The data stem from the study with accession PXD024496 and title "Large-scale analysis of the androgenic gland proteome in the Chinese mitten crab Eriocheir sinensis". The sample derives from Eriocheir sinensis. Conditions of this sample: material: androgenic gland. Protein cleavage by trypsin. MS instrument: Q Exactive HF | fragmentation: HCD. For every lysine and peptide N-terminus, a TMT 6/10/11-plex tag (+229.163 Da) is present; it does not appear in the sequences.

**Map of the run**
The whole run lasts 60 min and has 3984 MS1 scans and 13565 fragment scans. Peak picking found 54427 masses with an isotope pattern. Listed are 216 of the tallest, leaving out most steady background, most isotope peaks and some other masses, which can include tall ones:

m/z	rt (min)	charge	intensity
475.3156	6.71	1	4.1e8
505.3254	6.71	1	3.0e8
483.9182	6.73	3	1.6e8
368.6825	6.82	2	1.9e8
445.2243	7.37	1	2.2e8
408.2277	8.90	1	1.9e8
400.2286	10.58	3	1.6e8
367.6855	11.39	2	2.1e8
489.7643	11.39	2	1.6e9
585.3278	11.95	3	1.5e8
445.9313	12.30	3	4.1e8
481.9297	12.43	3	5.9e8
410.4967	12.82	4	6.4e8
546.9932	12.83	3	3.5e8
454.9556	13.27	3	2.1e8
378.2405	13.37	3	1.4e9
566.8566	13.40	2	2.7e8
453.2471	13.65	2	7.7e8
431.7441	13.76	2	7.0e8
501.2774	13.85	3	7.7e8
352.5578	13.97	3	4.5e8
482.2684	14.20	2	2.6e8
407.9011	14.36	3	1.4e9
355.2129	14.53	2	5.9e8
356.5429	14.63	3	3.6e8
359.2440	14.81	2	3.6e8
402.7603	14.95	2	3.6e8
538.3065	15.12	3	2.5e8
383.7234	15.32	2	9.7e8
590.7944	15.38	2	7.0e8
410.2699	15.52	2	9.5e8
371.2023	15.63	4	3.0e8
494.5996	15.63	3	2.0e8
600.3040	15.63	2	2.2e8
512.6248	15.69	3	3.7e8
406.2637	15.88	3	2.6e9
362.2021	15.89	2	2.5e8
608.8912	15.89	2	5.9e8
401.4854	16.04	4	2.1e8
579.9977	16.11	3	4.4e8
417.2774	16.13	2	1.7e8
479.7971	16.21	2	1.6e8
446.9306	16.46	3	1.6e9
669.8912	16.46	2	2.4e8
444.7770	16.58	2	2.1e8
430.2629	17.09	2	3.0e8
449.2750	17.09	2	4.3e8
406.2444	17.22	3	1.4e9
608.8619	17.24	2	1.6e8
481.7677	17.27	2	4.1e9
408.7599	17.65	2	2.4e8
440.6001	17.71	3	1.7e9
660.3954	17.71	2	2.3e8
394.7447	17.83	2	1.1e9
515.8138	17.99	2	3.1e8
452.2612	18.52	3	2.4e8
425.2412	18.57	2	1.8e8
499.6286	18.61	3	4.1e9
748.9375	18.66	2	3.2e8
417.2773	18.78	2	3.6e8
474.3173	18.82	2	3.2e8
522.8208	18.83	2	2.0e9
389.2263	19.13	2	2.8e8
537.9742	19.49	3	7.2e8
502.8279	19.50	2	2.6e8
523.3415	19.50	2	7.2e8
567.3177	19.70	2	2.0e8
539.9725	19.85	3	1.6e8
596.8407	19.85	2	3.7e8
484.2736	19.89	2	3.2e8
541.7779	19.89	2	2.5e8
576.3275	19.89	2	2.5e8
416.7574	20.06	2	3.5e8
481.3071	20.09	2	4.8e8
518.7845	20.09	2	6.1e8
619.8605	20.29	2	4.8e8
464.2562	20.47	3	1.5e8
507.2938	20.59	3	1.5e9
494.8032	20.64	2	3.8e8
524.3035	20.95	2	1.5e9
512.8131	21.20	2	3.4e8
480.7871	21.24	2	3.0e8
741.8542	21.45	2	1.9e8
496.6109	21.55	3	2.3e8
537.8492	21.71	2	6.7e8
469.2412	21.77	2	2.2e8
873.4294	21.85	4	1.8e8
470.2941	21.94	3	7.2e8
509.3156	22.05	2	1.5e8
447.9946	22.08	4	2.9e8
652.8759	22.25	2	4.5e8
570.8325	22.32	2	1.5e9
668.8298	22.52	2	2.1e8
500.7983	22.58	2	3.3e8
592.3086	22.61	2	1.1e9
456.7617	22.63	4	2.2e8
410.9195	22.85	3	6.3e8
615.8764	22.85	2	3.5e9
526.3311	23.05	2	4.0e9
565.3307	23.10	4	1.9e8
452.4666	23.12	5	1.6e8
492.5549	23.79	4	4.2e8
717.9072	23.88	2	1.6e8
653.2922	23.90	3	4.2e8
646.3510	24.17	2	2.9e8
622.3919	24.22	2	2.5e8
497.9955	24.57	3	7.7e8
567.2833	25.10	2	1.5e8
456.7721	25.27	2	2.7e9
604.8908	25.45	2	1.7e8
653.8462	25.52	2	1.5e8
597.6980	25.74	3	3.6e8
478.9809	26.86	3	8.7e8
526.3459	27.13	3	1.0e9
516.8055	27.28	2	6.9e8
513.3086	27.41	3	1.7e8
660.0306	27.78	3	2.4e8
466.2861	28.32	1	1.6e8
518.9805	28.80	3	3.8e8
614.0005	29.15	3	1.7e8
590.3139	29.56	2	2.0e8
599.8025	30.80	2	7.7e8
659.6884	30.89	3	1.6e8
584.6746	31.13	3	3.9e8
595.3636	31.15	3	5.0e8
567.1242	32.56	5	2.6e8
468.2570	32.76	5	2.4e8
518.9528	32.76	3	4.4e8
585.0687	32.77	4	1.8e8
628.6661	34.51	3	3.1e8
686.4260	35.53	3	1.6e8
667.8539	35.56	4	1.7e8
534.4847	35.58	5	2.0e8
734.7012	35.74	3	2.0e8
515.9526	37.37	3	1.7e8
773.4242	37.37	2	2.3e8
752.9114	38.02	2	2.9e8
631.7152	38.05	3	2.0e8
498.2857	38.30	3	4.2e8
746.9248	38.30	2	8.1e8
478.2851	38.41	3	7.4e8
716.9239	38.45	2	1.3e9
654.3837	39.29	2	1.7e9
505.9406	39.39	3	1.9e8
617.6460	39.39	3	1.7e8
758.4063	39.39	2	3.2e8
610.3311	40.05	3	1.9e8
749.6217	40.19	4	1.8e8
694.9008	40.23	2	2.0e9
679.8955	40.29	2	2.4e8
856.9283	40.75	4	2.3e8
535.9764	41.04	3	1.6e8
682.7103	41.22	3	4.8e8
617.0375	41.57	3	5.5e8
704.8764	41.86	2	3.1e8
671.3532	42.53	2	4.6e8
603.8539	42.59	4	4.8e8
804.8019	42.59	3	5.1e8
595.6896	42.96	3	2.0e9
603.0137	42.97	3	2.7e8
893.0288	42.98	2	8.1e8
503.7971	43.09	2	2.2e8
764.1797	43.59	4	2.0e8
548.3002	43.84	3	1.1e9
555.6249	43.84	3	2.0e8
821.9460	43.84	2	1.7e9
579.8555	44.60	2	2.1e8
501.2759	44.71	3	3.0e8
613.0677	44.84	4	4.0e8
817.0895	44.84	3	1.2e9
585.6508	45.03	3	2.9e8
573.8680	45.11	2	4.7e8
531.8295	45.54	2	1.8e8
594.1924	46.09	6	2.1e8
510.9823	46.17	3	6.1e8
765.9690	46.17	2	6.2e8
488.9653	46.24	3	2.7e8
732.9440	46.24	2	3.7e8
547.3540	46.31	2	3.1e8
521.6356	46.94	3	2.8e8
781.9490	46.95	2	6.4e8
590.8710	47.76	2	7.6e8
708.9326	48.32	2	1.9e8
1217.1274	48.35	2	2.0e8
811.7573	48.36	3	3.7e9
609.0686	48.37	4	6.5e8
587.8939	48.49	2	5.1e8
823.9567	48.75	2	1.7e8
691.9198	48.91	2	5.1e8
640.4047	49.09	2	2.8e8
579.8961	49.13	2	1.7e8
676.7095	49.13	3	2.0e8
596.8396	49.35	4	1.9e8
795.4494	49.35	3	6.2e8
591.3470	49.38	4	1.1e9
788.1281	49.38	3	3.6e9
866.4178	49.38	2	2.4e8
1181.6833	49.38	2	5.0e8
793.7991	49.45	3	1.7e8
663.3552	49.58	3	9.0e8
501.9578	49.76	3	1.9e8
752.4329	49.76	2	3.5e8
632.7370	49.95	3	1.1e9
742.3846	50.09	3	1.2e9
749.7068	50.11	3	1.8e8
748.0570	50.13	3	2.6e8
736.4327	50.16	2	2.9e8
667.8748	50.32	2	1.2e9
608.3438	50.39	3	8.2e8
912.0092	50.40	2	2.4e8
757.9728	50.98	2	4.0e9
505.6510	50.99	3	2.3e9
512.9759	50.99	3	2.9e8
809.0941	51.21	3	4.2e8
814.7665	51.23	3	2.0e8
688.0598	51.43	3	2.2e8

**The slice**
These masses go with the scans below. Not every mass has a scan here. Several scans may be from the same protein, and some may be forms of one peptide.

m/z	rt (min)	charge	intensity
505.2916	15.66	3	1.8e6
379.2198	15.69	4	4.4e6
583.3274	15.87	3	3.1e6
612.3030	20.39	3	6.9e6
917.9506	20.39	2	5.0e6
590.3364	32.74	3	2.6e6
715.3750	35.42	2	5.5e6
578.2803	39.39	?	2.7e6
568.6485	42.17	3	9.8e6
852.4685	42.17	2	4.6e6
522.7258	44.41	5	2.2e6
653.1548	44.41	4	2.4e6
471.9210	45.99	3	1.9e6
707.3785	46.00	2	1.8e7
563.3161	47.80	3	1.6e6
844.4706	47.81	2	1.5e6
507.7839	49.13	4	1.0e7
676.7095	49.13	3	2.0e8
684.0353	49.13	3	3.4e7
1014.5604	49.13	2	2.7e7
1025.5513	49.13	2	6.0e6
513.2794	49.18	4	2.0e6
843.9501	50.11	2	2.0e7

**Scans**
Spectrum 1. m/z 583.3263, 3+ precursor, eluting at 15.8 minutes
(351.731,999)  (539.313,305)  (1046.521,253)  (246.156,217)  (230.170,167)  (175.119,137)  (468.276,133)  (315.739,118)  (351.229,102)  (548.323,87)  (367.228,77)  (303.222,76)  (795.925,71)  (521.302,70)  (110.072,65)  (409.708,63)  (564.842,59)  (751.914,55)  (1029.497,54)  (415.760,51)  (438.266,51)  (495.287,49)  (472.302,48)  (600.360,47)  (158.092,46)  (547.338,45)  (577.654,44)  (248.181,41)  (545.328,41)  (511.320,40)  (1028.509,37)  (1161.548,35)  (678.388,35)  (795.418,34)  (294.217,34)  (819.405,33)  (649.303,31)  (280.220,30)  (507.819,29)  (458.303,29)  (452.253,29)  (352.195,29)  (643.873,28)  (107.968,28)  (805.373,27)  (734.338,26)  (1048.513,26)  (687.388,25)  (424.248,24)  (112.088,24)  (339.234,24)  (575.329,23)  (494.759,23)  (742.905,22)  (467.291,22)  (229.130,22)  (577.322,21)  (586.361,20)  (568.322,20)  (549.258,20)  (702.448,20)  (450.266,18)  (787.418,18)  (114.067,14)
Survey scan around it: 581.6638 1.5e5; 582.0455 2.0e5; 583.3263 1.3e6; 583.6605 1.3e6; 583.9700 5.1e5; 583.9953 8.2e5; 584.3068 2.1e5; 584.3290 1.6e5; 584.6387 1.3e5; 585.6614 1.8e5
Annotation: y1 +R 175.119 | y2 +A 246.156 | y5 +SSE 549.258 | y7 +NA 734.338 | y8 +A 805.373 | y10 +QL 1046.521 | y11 +N[Deamidated] 1161.548 | b1++ +K 294.217 | b2 +N[Deamidated] 702.448 | b2++ 351.731 | b3++ +Q 415.760 | b4++ +L 472.302 | b5++ +A 507.819 | b6++ +N 564.842 | b7++ +A 600.360 | b8++ +S 643.873 | b9++ +S 687.388 | b10++ +E 751.914 | y1-NH3 158.092 | y2-NH3 229.130 | y10-H2O 1028.509 | y10-NH3 1029.497 | b9-H2O++ 678.388 | b10-H2O++ 742.905 | prec-H2O+++ 577.322 | prec-NH3+++ 577.654 | imm. R-NH3 112.088 | whole tag 230.170
Peptide call: KN[Deamidated]QLANASSEAR, probability 99%

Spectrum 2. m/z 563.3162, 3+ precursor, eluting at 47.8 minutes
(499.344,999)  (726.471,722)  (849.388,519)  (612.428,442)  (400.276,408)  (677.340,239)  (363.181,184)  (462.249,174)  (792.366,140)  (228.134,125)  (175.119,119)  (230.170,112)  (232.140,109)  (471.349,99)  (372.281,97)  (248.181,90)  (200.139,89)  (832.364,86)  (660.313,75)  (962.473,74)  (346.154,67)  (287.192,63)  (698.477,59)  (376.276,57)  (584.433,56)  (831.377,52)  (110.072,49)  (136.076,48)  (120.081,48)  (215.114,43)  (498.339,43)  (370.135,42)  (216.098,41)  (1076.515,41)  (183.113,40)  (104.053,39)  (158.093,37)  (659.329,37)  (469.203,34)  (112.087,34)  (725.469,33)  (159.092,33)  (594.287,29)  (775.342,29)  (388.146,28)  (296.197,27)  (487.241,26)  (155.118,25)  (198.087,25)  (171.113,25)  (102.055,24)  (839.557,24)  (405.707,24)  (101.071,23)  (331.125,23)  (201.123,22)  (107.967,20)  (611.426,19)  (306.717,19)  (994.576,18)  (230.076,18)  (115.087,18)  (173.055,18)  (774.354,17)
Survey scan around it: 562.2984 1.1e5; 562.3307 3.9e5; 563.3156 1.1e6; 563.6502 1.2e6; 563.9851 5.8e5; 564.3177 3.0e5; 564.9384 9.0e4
Annotation: y1 +R 175.119 | y2 +G 232.140 | y3 +M 363.181 | y4 +V 462.249 | y6 +NT 677.340 | y7 +D 792.366 | y8 +G 849.388 | y9 +I 962.473 | y10 +N 1076.515 | b1 +G 287.192 | b2 +I 400.276 | b3 +V 499.344 | b4 +I 612.428 | b5 +N 726.471 | b6 +I 839.557 | y1-NH3 158.093 | y2-NH3 215.114 | y3-NH3 346.154 | y6-H2O 659.329 | y6-NH3 660.313 | y7-H2O 774.354 | y7-NH3 775.342 | y8-H2O 831.377 | y8-NH3 832.364 | b8-NH3 994.576 | a2 372.281 | a3 471.349 | a4 584.433 | a5 698.477 | int(IG) 171.113 | int(GD) 173.055 | int(TV-H2O) 183.113 | int(NT-H2O) 198.087 | int(IN-CO) 200.139 | int(TV) 201.123 | int(NT) 216.098 | int(IN) 228.134 | int(DN) 230.076 | int(DNT) 331.125 | int(GDNT) 388.146 | imm. M 104.053 | imm. R-NH3 112.087 | whole tag 230.170
Peptide call: GIVINIGDNTVMGR, probability 99%

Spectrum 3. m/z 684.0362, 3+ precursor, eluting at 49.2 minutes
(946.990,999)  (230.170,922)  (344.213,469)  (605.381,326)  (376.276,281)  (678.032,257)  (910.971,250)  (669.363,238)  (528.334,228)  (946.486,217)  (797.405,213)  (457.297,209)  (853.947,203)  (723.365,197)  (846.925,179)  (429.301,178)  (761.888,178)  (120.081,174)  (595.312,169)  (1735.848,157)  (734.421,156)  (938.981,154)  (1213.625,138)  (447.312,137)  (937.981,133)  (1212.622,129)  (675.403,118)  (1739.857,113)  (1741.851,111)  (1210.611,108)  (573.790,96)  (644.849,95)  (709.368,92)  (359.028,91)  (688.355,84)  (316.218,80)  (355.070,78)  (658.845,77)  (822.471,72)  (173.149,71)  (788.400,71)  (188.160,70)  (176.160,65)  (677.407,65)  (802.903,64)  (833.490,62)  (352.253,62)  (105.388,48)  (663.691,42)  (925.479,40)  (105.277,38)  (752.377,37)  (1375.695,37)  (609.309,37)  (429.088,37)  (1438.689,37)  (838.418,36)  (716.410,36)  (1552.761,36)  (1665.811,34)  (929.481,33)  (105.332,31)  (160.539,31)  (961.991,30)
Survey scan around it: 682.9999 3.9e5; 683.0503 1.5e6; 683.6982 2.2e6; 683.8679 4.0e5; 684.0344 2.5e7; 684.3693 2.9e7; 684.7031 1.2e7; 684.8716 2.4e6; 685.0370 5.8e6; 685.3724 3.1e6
Annotation: nothing assigned
Peptide call: no reliable match

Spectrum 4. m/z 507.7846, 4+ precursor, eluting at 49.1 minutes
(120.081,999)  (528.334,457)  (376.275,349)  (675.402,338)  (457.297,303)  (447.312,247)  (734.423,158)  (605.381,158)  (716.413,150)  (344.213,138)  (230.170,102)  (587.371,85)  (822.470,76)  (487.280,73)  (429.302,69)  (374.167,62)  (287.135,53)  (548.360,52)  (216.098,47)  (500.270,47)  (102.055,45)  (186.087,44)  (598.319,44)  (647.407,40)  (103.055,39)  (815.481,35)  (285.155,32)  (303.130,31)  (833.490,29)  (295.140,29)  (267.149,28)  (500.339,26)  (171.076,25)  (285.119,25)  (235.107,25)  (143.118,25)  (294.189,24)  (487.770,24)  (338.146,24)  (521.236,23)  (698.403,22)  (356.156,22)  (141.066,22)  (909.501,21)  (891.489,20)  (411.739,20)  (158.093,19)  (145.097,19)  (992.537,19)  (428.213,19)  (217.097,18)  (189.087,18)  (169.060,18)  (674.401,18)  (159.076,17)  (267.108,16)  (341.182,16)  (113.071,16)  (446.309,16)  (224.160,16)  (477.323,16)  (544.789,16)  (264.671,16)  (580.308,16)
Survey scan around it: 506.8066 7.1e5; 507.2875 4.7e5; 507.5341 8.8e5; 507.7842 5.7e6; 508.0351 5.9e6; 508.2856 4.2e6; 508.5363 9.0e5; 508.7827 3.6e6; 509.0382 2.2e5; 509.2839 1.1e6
Annotation: y1 +K 376.275 | y2 +A 447.312 | y2++ 224.160 | y3 +T 548.360 | y4 +G 605.381 | y5 +E 734.423 | y6 +V 833.490 | b1 +N 344.213 | b2 +L 457.297 | b3 +A 528.334 | b4 +F 675.402 | b5 +F 822.470 | b6 +S 909.501 | y4-H2O 587.371 | y4-H2O++ 294.189 | y5-H2O 716.413 | y6-H2O 815.481 | b6-H2O 891.489 | b7-H2O 992.537 | a2 429.302 | a3 500.339 | a4 647.407 | int(GT-H2O) 141.066 | int(NA-CO) 158.093 | int(GT) 159.076 | int(ST-H2O) 171.076 | int(NA) 186.087 | int(ST) 189.087 | int(TN) 216.098 | int(FS-H2O) 217.097 | int(FS) 235.107 | int(STN-H2O) 285.119 | int(NAV) 285.155 | int(TNA) 287.135 | int(STN) 303.130 | int(STNA) 374.167 | imm. E 102.055 | imm. F 120.081 | whole tag 230.170
Peptide call: NLAFFSTNAVEGTAK, probability 99%

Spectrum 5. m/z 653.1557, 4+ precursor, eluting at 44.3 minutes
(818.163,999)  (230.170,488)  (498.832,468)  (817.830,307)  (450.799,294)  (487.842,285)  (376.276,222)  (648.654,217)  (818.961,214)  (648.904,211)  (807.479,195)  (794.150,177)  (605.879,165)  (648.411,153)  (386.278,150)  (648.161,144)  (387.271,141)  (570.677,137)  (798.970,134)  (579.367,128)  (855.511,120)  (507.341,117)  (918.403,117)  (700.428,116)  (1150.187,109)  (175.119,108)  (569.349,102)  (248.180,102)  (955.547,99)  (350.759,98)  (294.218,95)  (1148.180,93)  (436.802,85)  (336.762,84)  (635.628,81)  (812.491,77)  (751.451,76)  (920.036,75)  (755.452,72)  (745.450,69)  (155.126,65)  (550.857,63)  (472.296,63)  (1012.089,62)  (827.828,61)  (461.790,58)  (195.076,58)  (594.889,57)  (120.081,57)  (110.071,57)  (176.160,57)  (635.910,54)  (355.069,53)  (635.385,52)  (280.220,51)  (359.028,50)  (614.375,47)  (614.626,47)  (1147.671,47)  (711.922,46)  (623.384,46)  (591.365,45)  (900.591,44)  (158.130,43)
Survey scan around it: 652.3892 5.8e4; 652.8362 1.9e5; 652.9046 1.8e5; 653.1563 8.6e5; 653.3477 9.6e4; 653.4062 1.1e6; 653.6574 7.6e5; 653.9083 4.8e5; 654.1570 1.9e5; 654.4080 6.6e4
Annotation: y1 +K 376.276 | y4++ +QIK 487.842 | y6++ +VD 594.889 | y9++ +GIE[Cation:Na] 755.452 | y10++ +S 798.970 | y11++ +L 855.511 | y11+++ 570.677 | y12++ +E 920.036 | y13++ +A 955.547 | y14++ +L 1012.089 | b1++ +K 294.218 | b2++ +L 350.759 | b3++ +A 386.278 | b4 +E 900.591 | b4++ 450.799 | b5++ +L 507.341 | b6++ +S 550.857 | b7++ +G 579.367 | b8++ +I 635.910 | b14+++ 745.450 | b5-NH3++ 498.832 | prec-H2O++++ 648.654 | prec-NH3++++ 648.904 | whole tag 230.170
Peptide call: KLAELSGIEVDQIKK plus a sodium ion in place of a proton (+21.982 Da), site not determined, probability 90%

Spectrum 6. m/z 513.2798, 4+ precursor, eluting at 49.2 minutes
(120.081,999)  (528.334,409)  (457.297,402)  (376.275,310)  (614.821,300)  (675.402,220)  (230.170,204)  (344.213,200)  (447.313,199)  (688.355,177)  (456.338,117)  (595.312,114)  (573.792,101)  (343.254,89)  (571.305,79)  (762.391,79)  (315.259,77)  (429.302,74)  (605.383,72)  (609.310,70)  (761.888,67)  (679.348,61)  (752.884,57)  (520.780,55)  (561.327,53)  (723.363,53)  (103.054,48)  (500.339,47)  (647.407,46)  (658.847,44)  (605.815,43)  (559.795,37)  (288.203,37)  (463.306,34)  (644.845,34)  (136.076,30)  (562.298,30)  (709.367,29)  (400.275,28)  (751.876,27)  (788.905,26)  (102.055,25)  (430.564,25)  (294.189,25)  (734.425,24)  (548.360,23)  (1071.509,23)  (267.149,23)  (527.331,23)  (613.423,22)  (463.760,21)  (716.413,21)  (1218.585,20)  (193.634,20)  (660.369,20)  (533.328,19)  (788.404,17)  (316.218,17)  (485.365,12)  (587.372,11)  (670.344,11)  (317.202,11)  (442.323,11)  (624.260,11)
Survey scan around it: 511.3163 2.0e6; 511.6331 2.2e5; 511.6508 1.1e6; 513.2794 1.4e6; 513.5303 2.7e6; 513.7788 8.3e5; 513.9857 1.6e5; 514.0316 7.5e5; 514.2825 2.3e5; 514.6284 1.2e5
Against scan 4, this peptide measures about 21.98 Da heavier. Recurring here: that scan's b1, b2, b3, b4, y1, y2, y3 and y4.
Annotation: y1 +K 376.275 | y2 +A 447.313 | y3 +T 548.360 | y4 +G 605.383 | y7++ +AVE[Cation:Na] 463.760 | y8++ +N 520.780 | y9++ +T 571.305 | y10++ +S 614.821 | y11++ +F 688.355 | y12++ +F 761.888 | b1 +N 344.213 | b2 +L 457.297 | b3 +A 528.334 | b4 +F 675.402 | y4-H2O 587.372 | y4-H2O++ 294.189 | y9-H2O++ 562.298 | y10-H2O++ 605.815 | y11-H2O++ 679.348 | y12-H2O++ 752.884 | y13-H2O++ 788.404 | a1 316.218 | a2 429.302 | a3 500.339 | a4 647.407 | imm. F 120.081 | whole tag 230.170 | y12++ isotope 762.391 | y13-H2O++ isotope 788.905
Peptide call: NLAFFSTNAVEGTAK plus a sodium ion in place of a proton (+21.982 Da), site not determined, probability 90%

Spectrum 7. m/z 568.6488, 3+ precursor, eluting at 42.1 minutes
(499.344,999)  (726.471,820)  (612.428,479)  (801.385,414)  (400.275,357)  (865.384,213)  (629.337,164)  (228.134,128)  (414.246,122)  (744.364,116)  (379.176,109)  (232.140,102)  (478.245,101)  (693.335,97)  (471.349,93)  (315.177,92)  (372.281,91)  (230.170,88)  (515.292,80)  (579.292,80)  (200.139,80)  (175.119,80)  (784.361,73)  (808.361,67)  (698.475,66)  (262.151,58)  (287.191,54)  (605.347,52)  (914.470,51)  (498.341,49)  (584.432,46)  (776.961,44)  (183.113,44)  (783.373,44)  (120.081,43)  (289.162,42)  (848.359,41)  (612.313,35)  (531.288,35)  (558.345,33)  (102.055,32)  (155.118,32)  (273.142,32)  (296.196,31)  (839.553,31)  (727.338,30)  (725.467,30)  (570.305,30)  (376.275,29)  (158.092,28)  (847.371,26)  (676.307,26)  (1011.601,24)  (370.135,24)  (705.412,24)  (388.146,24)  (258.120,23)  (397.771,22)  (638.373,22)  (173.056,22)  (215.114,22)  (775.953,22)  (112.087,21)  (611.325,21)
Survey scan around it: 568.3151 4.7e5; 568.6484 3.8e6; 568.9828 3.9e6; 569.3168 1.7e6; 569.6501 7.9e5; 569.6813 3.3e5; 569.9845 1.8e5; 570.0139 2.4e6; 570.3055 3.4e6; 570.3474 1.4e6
Relative to scan 2, the neutral mass is about 16.00 Da heavier. Shared peaks include that scan's b1, b2, b3, b4, b5, b6, y1 and y2. Moved by the same mass: that scan's y3 to 379.176, y4 to 478.245, y6 to 693.335, y7 to 808.361, y8 to 865.384.
Annotation: y1 +R 175.119 | y2 +G 232.140 | y3 +M[Oxidation] 379.176 | y4 +V 478.245 | y5 +T 579.292 | y6 +N 693.335 | y7 +D 808.361 | y8 +G 865.384 | b1 +G 287.191 | b2 +I 400.275 | b3 +V 499.344 | b4 +I 612.428 | b5 +N 726.471 | b6 +I 839.553 | b8 +GD 1011.601 | y1-NH3 158.092 | y2-NH3 215.114 | y3-CH4SO 315.177 | y4-CH4SO 414.246 | y5-CH4SO 515.292 | y6-CH4SO 629.337 | y6-NH3 676.307 | y7-CH4SO 744.364 | y8-CH4SO 801.385 | y8-H2O 847.371 | y8-NH3 848.359 | y9-CH4SO 914.470 | a2 372.281 | a3 471.349 | a4 584.432 | a5 698.475 | int(GD) 173.056 | int(IN-CO) 200.139 | int(IN) 228.134 | int(GDNT) 388.146 | imm. R-NH3 112.087 | whole tag 230.170
Peptide call: GIVINIGDNTVM[Oxidation]GR, probability 99%

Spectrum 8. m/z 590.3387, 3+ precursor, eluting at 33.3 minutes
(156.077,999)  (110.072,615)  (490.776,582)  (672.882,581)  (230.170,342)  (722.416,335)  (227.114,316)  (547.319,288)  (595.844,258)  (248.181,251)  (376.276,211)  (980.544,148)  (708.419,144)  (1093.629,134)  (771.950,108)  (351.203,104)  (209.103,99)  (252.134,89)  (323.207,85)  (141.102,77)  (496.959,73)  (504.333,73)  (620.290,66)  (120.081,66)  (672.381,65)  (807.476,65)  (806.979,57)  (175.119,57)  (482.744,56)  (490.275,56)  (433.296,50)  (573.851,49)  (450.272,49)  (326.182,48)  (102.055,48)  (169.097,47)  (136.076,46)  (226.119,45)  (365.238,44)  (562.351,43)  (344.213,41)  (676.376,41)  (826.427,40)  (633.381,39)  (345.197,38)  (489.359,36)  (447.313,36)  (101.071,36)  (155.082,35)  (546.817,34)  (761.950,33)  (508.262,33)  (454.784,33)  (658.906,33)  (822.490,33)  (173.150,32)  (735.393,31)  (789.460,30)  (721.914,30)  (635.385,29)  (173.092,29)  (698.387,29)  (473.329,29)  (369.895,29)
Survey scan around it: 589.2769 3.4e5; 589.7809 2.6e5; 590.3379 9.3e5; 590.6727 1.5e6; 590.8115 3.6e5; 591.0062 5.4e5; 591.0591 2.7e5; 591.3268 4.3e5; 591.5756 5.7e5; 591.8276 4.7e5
Annotation: y1 +H 156.077 | y2 +A 227.114 | y3 +V 326.182 | y7 676.376 | y8 +L 789.460 | b1 +D 345.197 | b4 +KYD 980.544 | b4++ 490.776 | b5 +L 1093.629 | b5++ 547.319 | b6++ +P 595.844 | b8++ +PG 672.882 | b9++ +V 722.416 | b10++ +V 771.950 | b11++ +A 807.476 | y2-H2O 209.103 | int(PG) 155.082 | int(PPG) 252.134 | int(PPGV) 351.203 | int(PPGVV) 450.272 | imm. H 110.072 | imm. Y 136.076 | whole tag 230.170
Peptide call: DKYDLPPGVVAH, probability 99%

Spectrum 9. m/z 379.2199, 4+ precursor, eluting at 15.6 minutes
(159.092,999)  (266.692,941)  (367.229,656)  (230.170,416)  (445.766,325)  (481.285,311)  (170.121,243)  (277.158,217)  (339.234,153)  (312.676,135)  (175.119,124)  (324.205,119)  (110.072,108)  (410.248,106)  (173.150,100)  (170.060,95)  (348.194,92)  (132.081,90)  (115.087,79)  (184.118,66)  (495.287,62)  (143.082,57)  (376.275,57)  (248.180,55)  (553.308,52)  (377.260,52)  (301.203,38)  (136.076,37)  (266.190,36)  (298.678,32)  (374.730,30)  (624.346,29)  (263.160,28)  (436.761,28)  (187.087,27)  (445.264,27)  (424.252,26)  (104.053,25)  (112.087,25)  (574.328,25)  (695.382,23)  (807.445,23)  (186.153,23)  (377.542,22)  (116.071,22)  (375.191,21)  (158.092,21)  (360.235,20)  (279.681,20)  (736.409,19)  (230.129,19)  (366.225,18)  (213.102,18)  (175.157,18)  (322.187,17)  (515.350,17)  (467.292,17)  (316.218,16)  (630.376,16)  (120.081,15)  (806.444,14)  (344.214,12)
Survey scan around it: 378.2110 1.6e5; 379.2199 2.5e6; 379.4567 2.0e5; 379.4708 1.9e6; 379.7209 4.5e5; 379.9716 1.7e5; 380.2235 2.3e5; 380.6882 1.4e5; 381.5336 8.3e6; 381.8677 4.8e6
Annotation: y1 +R 175.119 | y2++ +K 266.692 | y3++ +N[Deamidated] 324.205 | y4++ +T 374.730 | y5++ +A 410.248 | y6++ +A 445.766 | y7++ +A 481.285 | y8++ +W 574.328 | b1 +H 367.229 | b1++ 184.118 | b2 +W 553.308 | b2++ 277.158 | b3 +A 624.346 | b3++ 312.676 | b4 +A 695.382 | b4++ 348.194 | y1-NH3 158.092 | y2-NH3 515.350 | y3-NH3 630.376 | y6-H2O++ 436.761 | a1 339.234 | int(AA-CO) 115.087 | int(AA) 143.082 | imm. H 110.072 | imm. R-NH3 112.087 | imm. W 159.092 | whole tag 230.170
Peptide call: HWAAATN[Deamidated]KR, probability 99%

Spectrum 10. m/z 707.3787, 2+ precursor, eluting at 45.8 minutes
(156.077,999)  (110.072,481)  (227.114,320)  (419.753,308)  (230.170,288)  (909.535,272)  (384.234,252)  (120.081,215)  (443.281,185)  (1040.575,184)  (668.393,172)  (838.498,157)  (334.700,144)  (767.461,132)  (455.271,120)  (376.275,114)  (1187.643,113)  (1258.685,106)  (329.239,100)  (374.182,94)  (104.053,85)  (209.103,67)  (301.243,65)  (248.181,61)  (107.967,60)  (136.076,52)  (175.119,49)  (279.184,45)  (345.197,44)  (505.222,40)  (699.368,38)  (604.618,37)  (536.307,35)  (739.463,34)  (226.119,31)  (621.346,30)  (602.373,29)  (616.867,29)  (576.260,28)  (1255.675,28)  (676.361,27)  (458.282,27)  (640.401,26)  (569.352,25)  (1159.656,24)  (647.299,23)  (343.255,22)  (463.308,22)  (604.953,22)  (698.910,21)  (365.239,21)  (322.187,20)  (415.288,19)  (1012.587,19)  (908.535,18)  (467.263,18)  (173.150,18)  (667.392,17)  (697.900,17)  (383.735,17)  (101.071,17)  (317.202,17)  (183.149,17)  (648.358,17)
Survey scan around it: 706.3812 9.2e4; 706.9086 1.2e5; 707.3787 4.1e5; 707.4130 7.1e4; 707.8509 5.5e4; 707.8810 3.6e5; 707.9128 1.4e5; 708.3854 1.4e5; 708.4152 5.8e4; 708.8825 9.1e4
Annotation: y1 +H 156.077 | y2 +A 227.114 | y3 +F 374.182 | y4 +M 505.222 | y5 +A 576.260 | y6 +A 647.299 | b1 +V 329.239 | b2 +N 443.281 | b4 +PQ 668.393 | b5 +V 767.461 | b6 +A 838.498 | b7 +A 909.535 | b8 +M 1040.575 | b9 +F 1187.643 | b10 +A 1258.685 | y2-H2O 209.103 | a1 301.243 | a2 415.288 | a4 640.401 | a5 739.463 | a8 1012.587 | a9 1159.656 | int(PQ) 226.119 | int(PQVAA) 467.263 | imm. Q 101.071 | imm. M 104.053 | imm. H 110.072 | imm. F 120.081 | whole tag 230.170
Peptide call: VNPQVAAMFAH, probability 99%

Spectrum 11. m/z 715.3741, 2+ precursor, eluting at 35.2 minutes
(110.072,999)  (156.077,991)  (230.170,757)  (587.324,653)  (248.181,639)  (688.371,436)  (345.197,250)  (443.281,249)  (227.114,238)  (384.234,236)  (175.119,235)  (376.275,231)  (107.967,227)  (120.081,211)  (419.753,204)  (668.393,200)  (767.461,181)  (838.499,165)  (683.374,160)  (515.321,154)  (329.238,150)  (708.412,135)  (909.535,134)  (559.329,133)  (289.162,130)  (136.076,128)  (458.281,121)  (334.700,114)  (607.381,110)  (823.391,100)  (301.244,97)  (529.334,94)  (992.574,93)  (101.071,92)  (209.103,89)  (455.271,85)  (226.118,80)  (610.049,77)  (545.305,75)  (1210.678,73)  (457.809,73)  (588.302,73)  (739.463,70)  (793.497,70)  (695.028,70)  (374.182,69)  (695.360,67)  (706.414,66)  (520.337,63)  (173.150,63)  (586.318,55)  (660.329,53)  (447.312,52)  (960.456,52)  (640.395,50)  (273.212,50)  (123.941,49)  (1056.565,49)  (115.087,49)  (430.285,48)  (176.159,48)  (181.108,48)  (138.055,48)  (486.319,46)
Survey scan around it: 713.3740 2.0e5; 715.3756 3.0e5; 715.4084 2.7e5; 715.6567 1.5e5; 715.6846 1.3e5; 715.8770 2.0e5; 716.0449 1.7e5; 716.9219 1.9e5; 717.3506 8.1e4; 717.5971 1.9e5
Compared with scan 10, the neutral mass is about 15.99 Da heavier. The peaks in common include that scan's b2, b4, b5, b6, b7, y1, y2 and y3. Moved by the same mass: scan 10's b8 to 1056.565.
Annotation: y1 +H 156.077 | y2 +A 227.114 | y3 +F 374.182 | b1 +V 329.238 | b2 +N 443.281 | b4 +PQ 668.393 | b5 +V 767.461 | b6 +A 838.499 | b7 +A 909.535 | b8 +M[Oxidation] 1056.565 | y2-H2O 209.103 | b8-CH4SO 992.574 | b10-CH4SO 1210.678 | a1 301.244 | a4 640.395 | a5 739.463 | prec-CH4SO++ 683.374 | imm. Q 101.071 | imm. H 110.072 | imm. F 120.081 | whole tag 230.170
Peptide call: VNPQVAAM[Oxidation]FAH, probability 99%

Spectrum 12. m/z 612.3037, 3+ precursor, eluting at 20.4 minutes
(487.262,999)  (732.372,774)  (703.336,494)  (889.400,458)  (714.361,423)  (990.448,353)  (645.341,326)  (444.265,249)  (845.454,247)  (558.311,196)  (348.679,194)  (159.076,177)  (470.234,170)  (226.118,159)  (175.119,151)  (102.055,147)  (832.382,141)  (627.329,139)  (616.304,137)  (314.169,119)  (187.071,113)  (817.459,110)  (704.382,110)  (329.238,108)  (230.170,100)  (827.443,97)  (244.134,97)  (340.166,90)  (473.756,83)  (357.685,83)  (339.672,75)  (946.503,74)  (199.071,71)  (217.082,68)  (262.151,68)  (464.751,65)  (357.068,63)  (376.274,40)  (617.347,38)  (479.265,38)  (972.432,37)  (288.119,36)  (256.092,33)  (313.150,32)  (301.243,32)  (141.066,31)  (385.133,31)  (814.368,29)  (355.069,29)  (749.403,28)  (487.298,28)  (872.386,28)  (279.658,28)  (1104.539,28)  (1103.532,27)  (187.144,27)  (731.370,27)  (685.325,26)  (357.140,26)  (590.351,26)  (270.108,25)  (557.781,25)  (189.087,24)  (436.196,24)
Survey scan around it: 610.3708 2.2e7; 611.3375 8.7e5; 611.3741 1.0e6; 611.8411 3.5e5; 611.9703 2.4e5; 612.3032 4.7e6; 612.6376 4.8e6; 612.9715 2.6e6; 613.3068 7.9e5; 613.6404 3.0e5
Annotation: y1 +R 175.119 | y2 +S 262.151 | y4 +PQ 487.262 | y4++ 244.134 | y5 +E 616.304 | y6 +S 703.336 | y7 +E 832.382 | y8 +G 889.400 | y9 +T 990.448 | y10 +L 1103.532 | b1 +V 329.238 | b2 +D 444.265 | b3 +N 558.311 | b4 +S 645.341 | b5 +S 732.372 | b6 +L 845.454 | b7 +T 946.503 | y4-NH3 470.234 | y6-H2O 685.325 | y7-H2O 814.368 | y8-H2O++ 436.196 | y9-H2O 972.432 | b4-H2O 627.329 | b5-H2O 714.361 | b6-H2O 827.443 | a1 301.243 | a4 617.347 | a5 704.382 | a6 817.459 | int(TG-H2O) 141.066 | int(TG) 159.076 | int(GE) 187.071 | int(ES-CO) 189.087 | int(ES-H2O) 199.071 | int(ES) 217.082 | int(PQ) 226.118 | int(TGE-H2O) 270.108 | int(TGE) 288.119 | int(PQS) 313.150 | imm. E 102.055 | whole tag 230.170 | y10 isotope 1104.539
Peptide call: VDNSSLTGESEPQSR, probability 99%

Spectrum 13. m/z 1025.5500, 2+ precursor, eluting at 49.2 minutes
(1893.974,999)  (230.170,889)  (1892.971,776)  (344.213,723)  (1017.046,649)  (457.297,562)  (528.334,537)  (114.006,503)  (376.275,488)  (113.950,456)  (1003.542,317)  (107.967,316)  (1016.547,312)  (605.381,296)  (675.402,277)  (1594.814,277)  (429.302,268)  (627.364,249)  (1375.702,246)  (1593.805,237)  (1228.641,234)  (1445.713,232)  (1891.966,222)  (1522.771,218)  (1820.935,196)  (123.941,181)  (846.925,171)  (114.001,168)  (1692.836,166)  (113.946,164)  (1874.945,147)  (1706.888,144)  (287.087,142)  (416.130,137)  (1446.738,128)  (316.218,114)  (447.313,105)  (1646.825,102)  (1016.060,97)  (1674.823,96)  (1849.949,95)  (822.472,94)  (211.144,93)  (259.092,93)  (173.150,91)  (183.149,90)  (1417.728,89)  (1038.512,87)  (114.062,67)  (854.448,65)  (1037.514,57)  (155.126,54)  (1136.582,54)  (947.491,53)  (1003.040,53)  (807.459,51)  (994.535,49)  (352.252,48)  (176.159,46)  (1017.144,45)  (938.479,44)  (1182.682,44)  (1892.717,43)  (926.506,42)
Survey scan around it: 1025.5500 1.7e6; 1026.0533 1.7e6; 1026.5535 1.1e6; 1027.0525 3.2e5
The same neutral mass as scan 6, in a different charge state and at about the same time. The peaks in common include that scan's b1, b2, b3, b4, y1, y2 and y4.
Annotation: y1 +K 376.275 | y2 +A 447.313 | y4 +GT 605.381 | y7 +AVE[Cation:Na] 926.506 | y10 +STN 1228.641 | y11 +F 1375.702 | y12 +F 1522.771 | y13 +A 1593.805 | y14 +L 1706.888 | b1 +N 344.213 | b2 +L 457.297 | b3 +A 528.334 | b4 +F 675.402 | b5 +F 822.472 | b11 1445.713 | b14 +GTA 1674.823 | a1 316.218 | a2 429.302 | a11 1417.728 | a14 1646.825 | prec-H2O++ 1016.547 | prec-NH3++ 1017.046 | whole tag 230.170 | y13 isotope 1594.814
Peptide call: NLAFFSTNAVEGTAK plus a sodium ion in place of a proton (+21.982 Da), site not determined, probability 90%

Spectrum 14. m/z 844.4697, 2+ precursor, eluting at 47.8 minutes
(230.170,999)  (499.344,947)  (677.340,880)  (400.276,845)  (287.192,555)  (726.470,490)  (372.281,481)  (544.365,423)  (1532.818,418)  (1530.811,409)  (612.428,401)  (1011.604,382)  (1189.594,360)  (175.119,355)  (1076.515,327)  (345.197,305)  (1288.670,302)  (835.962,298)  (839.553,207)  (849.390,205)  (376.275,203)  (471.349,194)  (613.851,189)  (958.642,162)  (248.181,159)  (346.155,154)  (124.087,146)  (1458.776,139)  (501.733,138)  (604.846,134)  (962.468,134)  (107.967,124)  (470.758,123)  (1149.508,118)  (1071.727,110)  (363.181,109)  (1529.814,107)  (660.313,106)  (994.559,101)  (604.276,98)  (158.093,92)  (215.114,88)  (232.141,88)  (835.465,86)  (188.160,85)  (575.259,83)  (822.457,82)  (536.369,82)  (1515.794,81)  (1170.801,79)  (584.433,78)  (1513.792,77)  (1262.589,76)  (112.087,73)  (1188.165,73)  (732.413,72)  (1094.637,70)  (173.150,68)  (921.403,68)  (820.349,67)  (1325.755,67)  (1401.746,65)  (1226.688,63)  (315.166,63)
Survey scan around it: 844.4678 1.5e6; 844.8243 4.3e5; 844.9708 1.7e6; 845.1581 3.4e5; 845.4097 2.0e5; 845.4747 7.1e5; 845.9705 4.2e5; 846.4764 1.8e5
The same neutral mass as scan 2, at another charge and at about the same time. The peaks in common include scan 2's b6, y1, y2, y3, y6, y8, y9 and y10.
Annotation: y1 +R 175.119 | y2 +G 232.141 | y3 +M 363.181 | y6 +NTV 677.340 | y8 +GD 849.390 | y9 +I 962.468 | y10 +N 1076.515 | y11 +I 1189.594 | y12 +V 1288.670 | y13 +I 1401.746 | b1 +G 287.192 | b2 +I 400.276 | b3 +V 499.344 | b4 +I 612.428 | b5 +N 726.470 | b6 +I 839.553 | b8 +GD 1011.604 | b10 +NT 1226.688 | b11 +V 1325.755 | y1-NH3 158.093 | y2-NH3 215.114 | y3-NH3 346.155 | y6-NH3 660.313 | a2 372.281 | a3 471.349 | a4 584.433 | prec-H2O++ 835.465 | prec-NH3++ 835.962 | int(NTV) 315.166 | imm. R-NH3 112.087 | whole tag 230.170
Peptide call: GIVINIGDNTVMGR, probability 99%

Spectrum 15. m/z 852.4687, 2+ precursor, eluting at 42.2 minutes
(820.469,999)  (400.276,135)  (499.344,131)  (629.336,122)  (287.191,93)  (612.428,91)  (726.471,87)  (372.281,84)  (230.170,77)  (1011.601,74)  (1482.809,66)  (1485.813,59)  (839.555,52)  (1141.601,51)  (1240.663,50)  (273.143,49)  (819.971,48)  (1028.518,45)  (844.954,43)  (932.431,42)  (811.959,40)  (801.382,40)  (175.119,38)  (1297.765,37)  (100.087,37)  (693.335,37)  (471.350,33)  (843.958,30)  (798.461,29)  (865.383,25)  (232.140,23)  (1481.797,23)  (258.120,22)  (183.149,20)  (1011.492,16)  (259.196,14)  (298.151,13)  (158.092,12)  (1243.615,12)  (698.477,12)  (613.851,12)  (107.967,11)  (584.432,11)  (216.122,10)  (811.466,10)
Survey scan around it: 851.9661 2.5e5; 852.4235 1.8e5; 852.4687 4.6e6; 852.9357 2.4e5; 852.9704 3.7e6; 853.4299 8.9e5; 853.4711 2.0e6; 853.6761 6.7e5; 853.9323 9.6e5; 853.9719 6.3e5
Same neutral mass as scan 7, at another charge and at about the same time. Recurring here: that scan's b4, b5, b6, b8, y1, y2, y6 and y8.
Annotation: y1 +R 175.119 | y2 +G 232.140 | y6 693.335 | y8 +GD 865.383 | b1 +G 287.191 | b2 +I 400.276 | b3 +V 499.344 | b4 +I 612.428 | b5 +N 726.471 | b6 +I 839.555 | b8 +GD 1011.601 | y1-NH3 158.092 | y6-CH4SO 629.336 | y8-CH4SO 801.382 | y10-CH4SO 1028.518 | y11-CH4SO 1141.601 | y12-CH4SO 1240.663 | a1 259.196 | a2 372.281 | a3 471.350 | a4 584.432 | a5 698.477 | prec-CH4SO++ 820.469 | prec-NH3++ 843.958 | whole tag 230.170
Peptide call: GIVINIGDNTVM[Oxidation]GR, probability 99%

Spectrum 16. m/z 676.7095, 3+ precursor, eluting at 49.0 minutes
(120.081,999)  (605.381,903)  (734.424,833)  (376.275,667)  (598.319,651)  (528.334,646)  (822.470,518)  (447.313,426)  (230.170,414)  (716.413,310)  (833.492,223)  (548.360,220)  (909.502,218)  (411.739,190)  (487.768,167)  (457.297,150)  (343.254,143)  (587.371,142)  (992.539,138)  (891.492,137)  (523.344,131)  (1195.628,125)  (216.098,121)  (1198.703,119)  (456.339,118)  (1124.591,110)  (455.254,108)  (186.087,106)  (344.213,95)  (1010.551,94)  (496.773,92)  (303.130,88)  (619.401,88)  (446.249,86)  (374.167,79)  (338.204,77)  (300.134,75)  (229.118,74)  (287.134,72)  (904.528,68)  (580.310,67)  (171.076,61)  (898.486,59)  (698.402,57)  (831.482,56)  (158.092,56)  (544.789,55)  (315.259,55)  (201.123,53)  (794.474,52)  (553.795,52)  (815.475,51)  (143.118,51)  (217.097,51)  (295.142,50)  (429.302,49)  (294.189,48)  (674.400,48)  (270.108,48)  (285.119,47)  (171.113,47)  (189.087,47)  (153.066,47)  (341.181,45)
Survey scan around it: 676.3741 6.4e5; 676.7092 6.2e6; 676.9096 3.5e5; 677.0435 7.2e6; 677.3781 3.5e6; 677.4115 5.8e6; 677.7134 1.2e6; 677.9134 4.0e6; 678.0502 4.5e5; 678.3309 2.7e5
The same neutral mass as scan 4, in a different charge state and at about the same time. The peaks in common include scan 4's b5, b6, y1, y2, y3, y4, y5 and y6.
Annotation: y1 +K 376.275 | y2 +A 447.313 | y3 +T 548.360 | y4 +G 605.381 | y5 +E 734.424 | y6 +V 833.492 | y7 +A 904.528 | b1 +N 344.213 | b2 +L 457.297 | b3 +A 528.334 | b5 +FF 822.470 | b6 +S 909.502 | b7 +T 1010.551 | b8 +N 1124.591 | b9 +A 1195.628 | y4-H2O 587.371 | y4-H2O++ 294.189 | y5-H2O 716.413 | y6-H2O 815.475 | b6-H2O 891.492 | b7-H2O 992.539 | a2 429.302 | a5 794.474 | int(AV-CO) 143.118 | int(NA-CO) 158.092 | int(ST-H2O) 171.076 | int(AV) 171.113 | int(NA) 186.087 | int(ST) 189.087 | int(VE-CO) 201.123 | int(TN) 216.098 | int(VE) 229.118 | int(STN-H2O) 285.119 | int(TNA) 287.134 | int(FF) 295.142 | int(STN) 303.130 | int(STNA) 374.167 | imm. F 120.081 | whole tag 230.170
Peptide call: NLAFFSTNAVEGTAK, probability 99%

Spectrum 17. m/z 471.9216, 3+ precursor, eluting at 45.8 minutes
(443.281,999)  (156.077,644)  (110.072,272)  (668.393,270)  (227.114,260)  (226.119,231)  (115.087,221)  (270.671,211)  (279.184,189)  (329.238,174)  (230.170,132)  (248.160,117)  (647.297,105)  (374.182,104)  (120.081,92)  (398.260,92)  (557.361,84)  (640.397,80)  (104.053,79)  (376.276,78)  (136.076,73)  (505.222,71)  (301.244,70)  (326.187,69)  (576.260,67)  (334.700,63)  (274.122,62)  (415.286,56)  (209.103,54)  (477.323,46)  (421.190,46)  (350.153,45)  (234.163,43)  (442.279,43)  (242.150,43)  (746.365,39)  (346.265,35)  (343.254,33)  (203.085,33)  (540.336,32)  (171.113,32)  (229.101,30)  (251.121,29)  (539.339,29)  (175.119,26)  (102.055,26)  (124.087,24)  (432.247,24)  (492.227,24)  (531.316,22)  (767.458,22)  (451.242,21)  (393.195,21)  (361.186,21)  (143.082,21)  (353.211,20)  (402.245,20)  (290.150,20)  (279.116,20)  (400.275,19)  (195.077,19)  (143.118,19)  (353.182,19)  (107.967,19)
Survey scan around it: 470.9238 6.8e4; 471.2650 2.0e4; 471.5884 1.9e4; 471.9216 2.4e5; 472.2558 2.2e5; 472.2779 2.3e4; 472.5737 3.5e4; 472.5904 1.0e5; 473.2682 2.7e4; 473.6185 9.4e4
The same neutral mass as scan 10, at another charge and at about the same time. Recurring here: scan 10's b4, b5, y1, y2, y3, y4, y5 and y6.
Annotation: y1 +H 156.077 | y2 +A 227.114 | y3 +F 374.182 | y4 +M 505.222 | y5 +A 576.260 | y6 +A 647.297 | y7 +V 746.365 | b1 +V 329.238 | b2 +N 443.281 | b3 +P 540.336 | b4 +Q 668.393 | b5 +V 767.458 | y2-H2O 209.103 | a1 301.244 | a2 415.286 | a4 640.397 | int(AA-CO) 115.087 | int(AA) 143.082 | int(VA-CO) 143.118 | int(VA) 171.113 | int(AM) 203.085 | int(PQ) 226.119 | int(VAA) 242.150 | int(MF-CO) 251.121 | int(AAM) 274.122 | int(MF) 279.116 | int(AMF) 350.153 | int(AAMF) 421.190 | imm. M 104.053 | imm. H 110.072 | imm. F 120.081 | whole tag 230.170
Peptide call: VNPQVAAMFAH, probability 99%

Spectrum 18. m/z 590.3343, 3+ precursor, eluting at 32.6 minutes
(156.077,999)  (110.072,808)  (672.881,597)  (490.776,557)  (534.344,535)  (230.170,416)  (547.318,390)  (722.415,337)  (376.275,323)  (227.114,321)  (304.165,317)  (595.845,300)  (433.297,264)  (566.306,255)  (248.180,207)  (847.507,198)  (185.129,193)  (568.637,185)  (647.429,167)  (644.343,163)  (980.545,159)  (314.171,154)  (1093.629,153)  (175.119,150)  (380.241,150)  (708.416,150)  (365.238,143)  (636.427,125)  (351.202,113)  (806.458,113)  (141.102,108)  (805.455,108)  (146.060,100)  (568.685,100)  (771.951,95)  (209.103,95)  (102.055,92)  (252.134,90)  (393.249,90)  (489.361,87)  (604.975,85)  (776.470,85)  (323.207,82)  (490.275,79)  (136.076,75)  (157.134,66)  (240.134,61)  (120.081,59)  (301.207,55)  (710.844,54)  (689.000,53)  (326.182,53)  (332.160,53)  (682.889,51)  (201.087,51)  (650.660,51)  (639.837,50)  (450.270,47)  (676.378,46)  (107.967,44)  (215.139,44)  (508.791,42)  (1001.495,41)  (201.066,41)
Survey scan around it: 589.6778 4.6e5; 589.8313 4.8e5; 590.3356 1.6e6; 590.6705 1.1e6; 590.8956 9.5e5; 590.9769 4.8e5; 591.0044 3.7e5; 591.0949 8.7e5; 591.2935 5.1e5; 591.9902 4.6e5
The same precursor as scan 8. Recurring here: scan 8's b6++, b8++, b9++, b10++, y1, y2, y3 and y7.
Annotation: y1 +H 156.077 | y2 +A 227.114 | y3 +V 326.182 | y7 676.378 | b4 980.545 | b4++ 490.776 | b5 +L 1093.629 | b5++ 547.318 | b6++ +P 595.845 | b8++ +PG 672.881 | b9++ +V 722.415 | b10++ +V 771.951 | y2-H2O 209.103 | b3-H2O 847.507 | int(PPG) 252.134 | int(PPGV) 351.202 | int(PPGVV) 450.270 | imm. H 110.072 | imm. Y 136.076 | whole tag 230.170
Peptide call: DKYDLPPGVVAH, probability 90%

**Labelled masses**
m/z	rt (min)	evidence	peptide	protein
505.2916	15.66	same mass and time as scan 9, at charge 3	HWAAATN[Deamidated]KR	Cryptocyanin (A0A0A6ZD98)
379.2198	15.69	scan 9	HWAAATN[Deamidated]KR	Cryptocyanin (A0A0A6ZD98)
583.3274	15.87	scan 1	KN[Deamidated]QLANASSEAR	MnSOD
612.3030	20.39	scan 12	VDNSSLTGESEPQSR	Sodium/potassium-transporting ATPase subunit alpha (R4VGQ9)
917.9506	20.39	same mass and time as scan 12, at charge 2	VDNSSLTGESEPQSR	Sodium/potassium-transporting ATPase subunit alpha (R4VGQ9)
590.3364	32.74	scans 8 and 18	DKYDLPPGVVAH	Cryptocyanin (A0A0A6ZD98)
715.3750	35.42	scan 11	VNPQVAAM[Oxidation]FAH	MnSOD
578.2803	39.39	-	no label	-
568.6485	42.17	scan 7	GIVINIGDNTVM[Oxidation]GR	Sodium/potassium-transporting ATPase subunit alpha (R4VGQ9)
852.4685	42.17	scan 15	GIVINIGDNTVM[Oxidation]GR	Sodium/potassium-transporting ATPase subunit alpha (R4VGQ9)
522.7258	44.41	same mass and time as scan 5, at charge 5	KLAELSGIEVDQIKK + a sodium ion in place of a proton (+21.982 Da) (site open)	MnSOD
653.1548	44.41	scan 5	KLAELSGIEVDQIKK plus a sodium ion in place of a proton (+21.982 Da), site not determined	MnSOD
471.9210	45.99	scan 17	VNPQVAAMFAH	MnSOD
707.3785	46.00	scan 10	VNPQVAAMFAH	MnSOD
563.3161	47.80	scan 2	GIVINIGDNTVMGR	Sodium/potassium-transporting ATPase subunit alpha (R4VGQ9)
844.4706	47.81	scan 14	GIVINIGDNTVMGR	Sodium/potassium-transporting ATPase subunit alpha (R4VGQ9)
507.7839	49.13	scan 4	NLAFFSTNAVEGTAK	Sodium/potassium-transporting ATPase subunit alpha (R4VGQ9)
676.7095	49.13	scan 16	NLAFFSTNAVEGTAK	Sodium/potassium-transporting ATPase subunit alpha (R4VGQ9)
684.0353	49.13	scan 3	no label	-
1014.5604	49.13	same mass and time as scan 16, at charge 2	NLAFFSTNAVEGTAK	Sodium/potassium-transporting ATPase subunit alpha (R4VGQ9)
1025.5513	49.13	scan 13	NLAFFSTNAVEGTAK + a sodium ion in place of a proton (+21.982 Da) (site open)	Sodium/potassium-transporting ATPase subunit alpha (R4VGQ9)
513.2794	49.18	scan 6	NLAFFSTNAVEGTAK plus a sodium ion in place of a proton (+21.982 Da), site not determined	Sodium/potassium-transporting ATPase subunit alpha (R4VGQ9)
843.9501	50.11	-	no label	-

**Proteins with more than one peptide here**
- Scans 1, 5, 10, 11 and 17: 3 peptides of superoxide dismutase (MnSOD, I6LKW8, Eriocheir sinensis). These scans cover residues 14-39 and 64-74 of its 286 residues.
- Scans 2, 4, 6, 7, 12, 13, 14, 15 and 16: 3 peptides of Sodium/potassium-transporting ATPase subunit alpha (R4VGQ9, Eriocheir sinensis). These scans cover residues 227-241 and 255-283 of its 1037 residues.
- Scans 8, 9 and 18: 2 peptides of Cryptocyanin (A0A0A6ZD98, Eriocheir sinensis). These scans cover residues 94-102 and 384-395 of its 678 residues.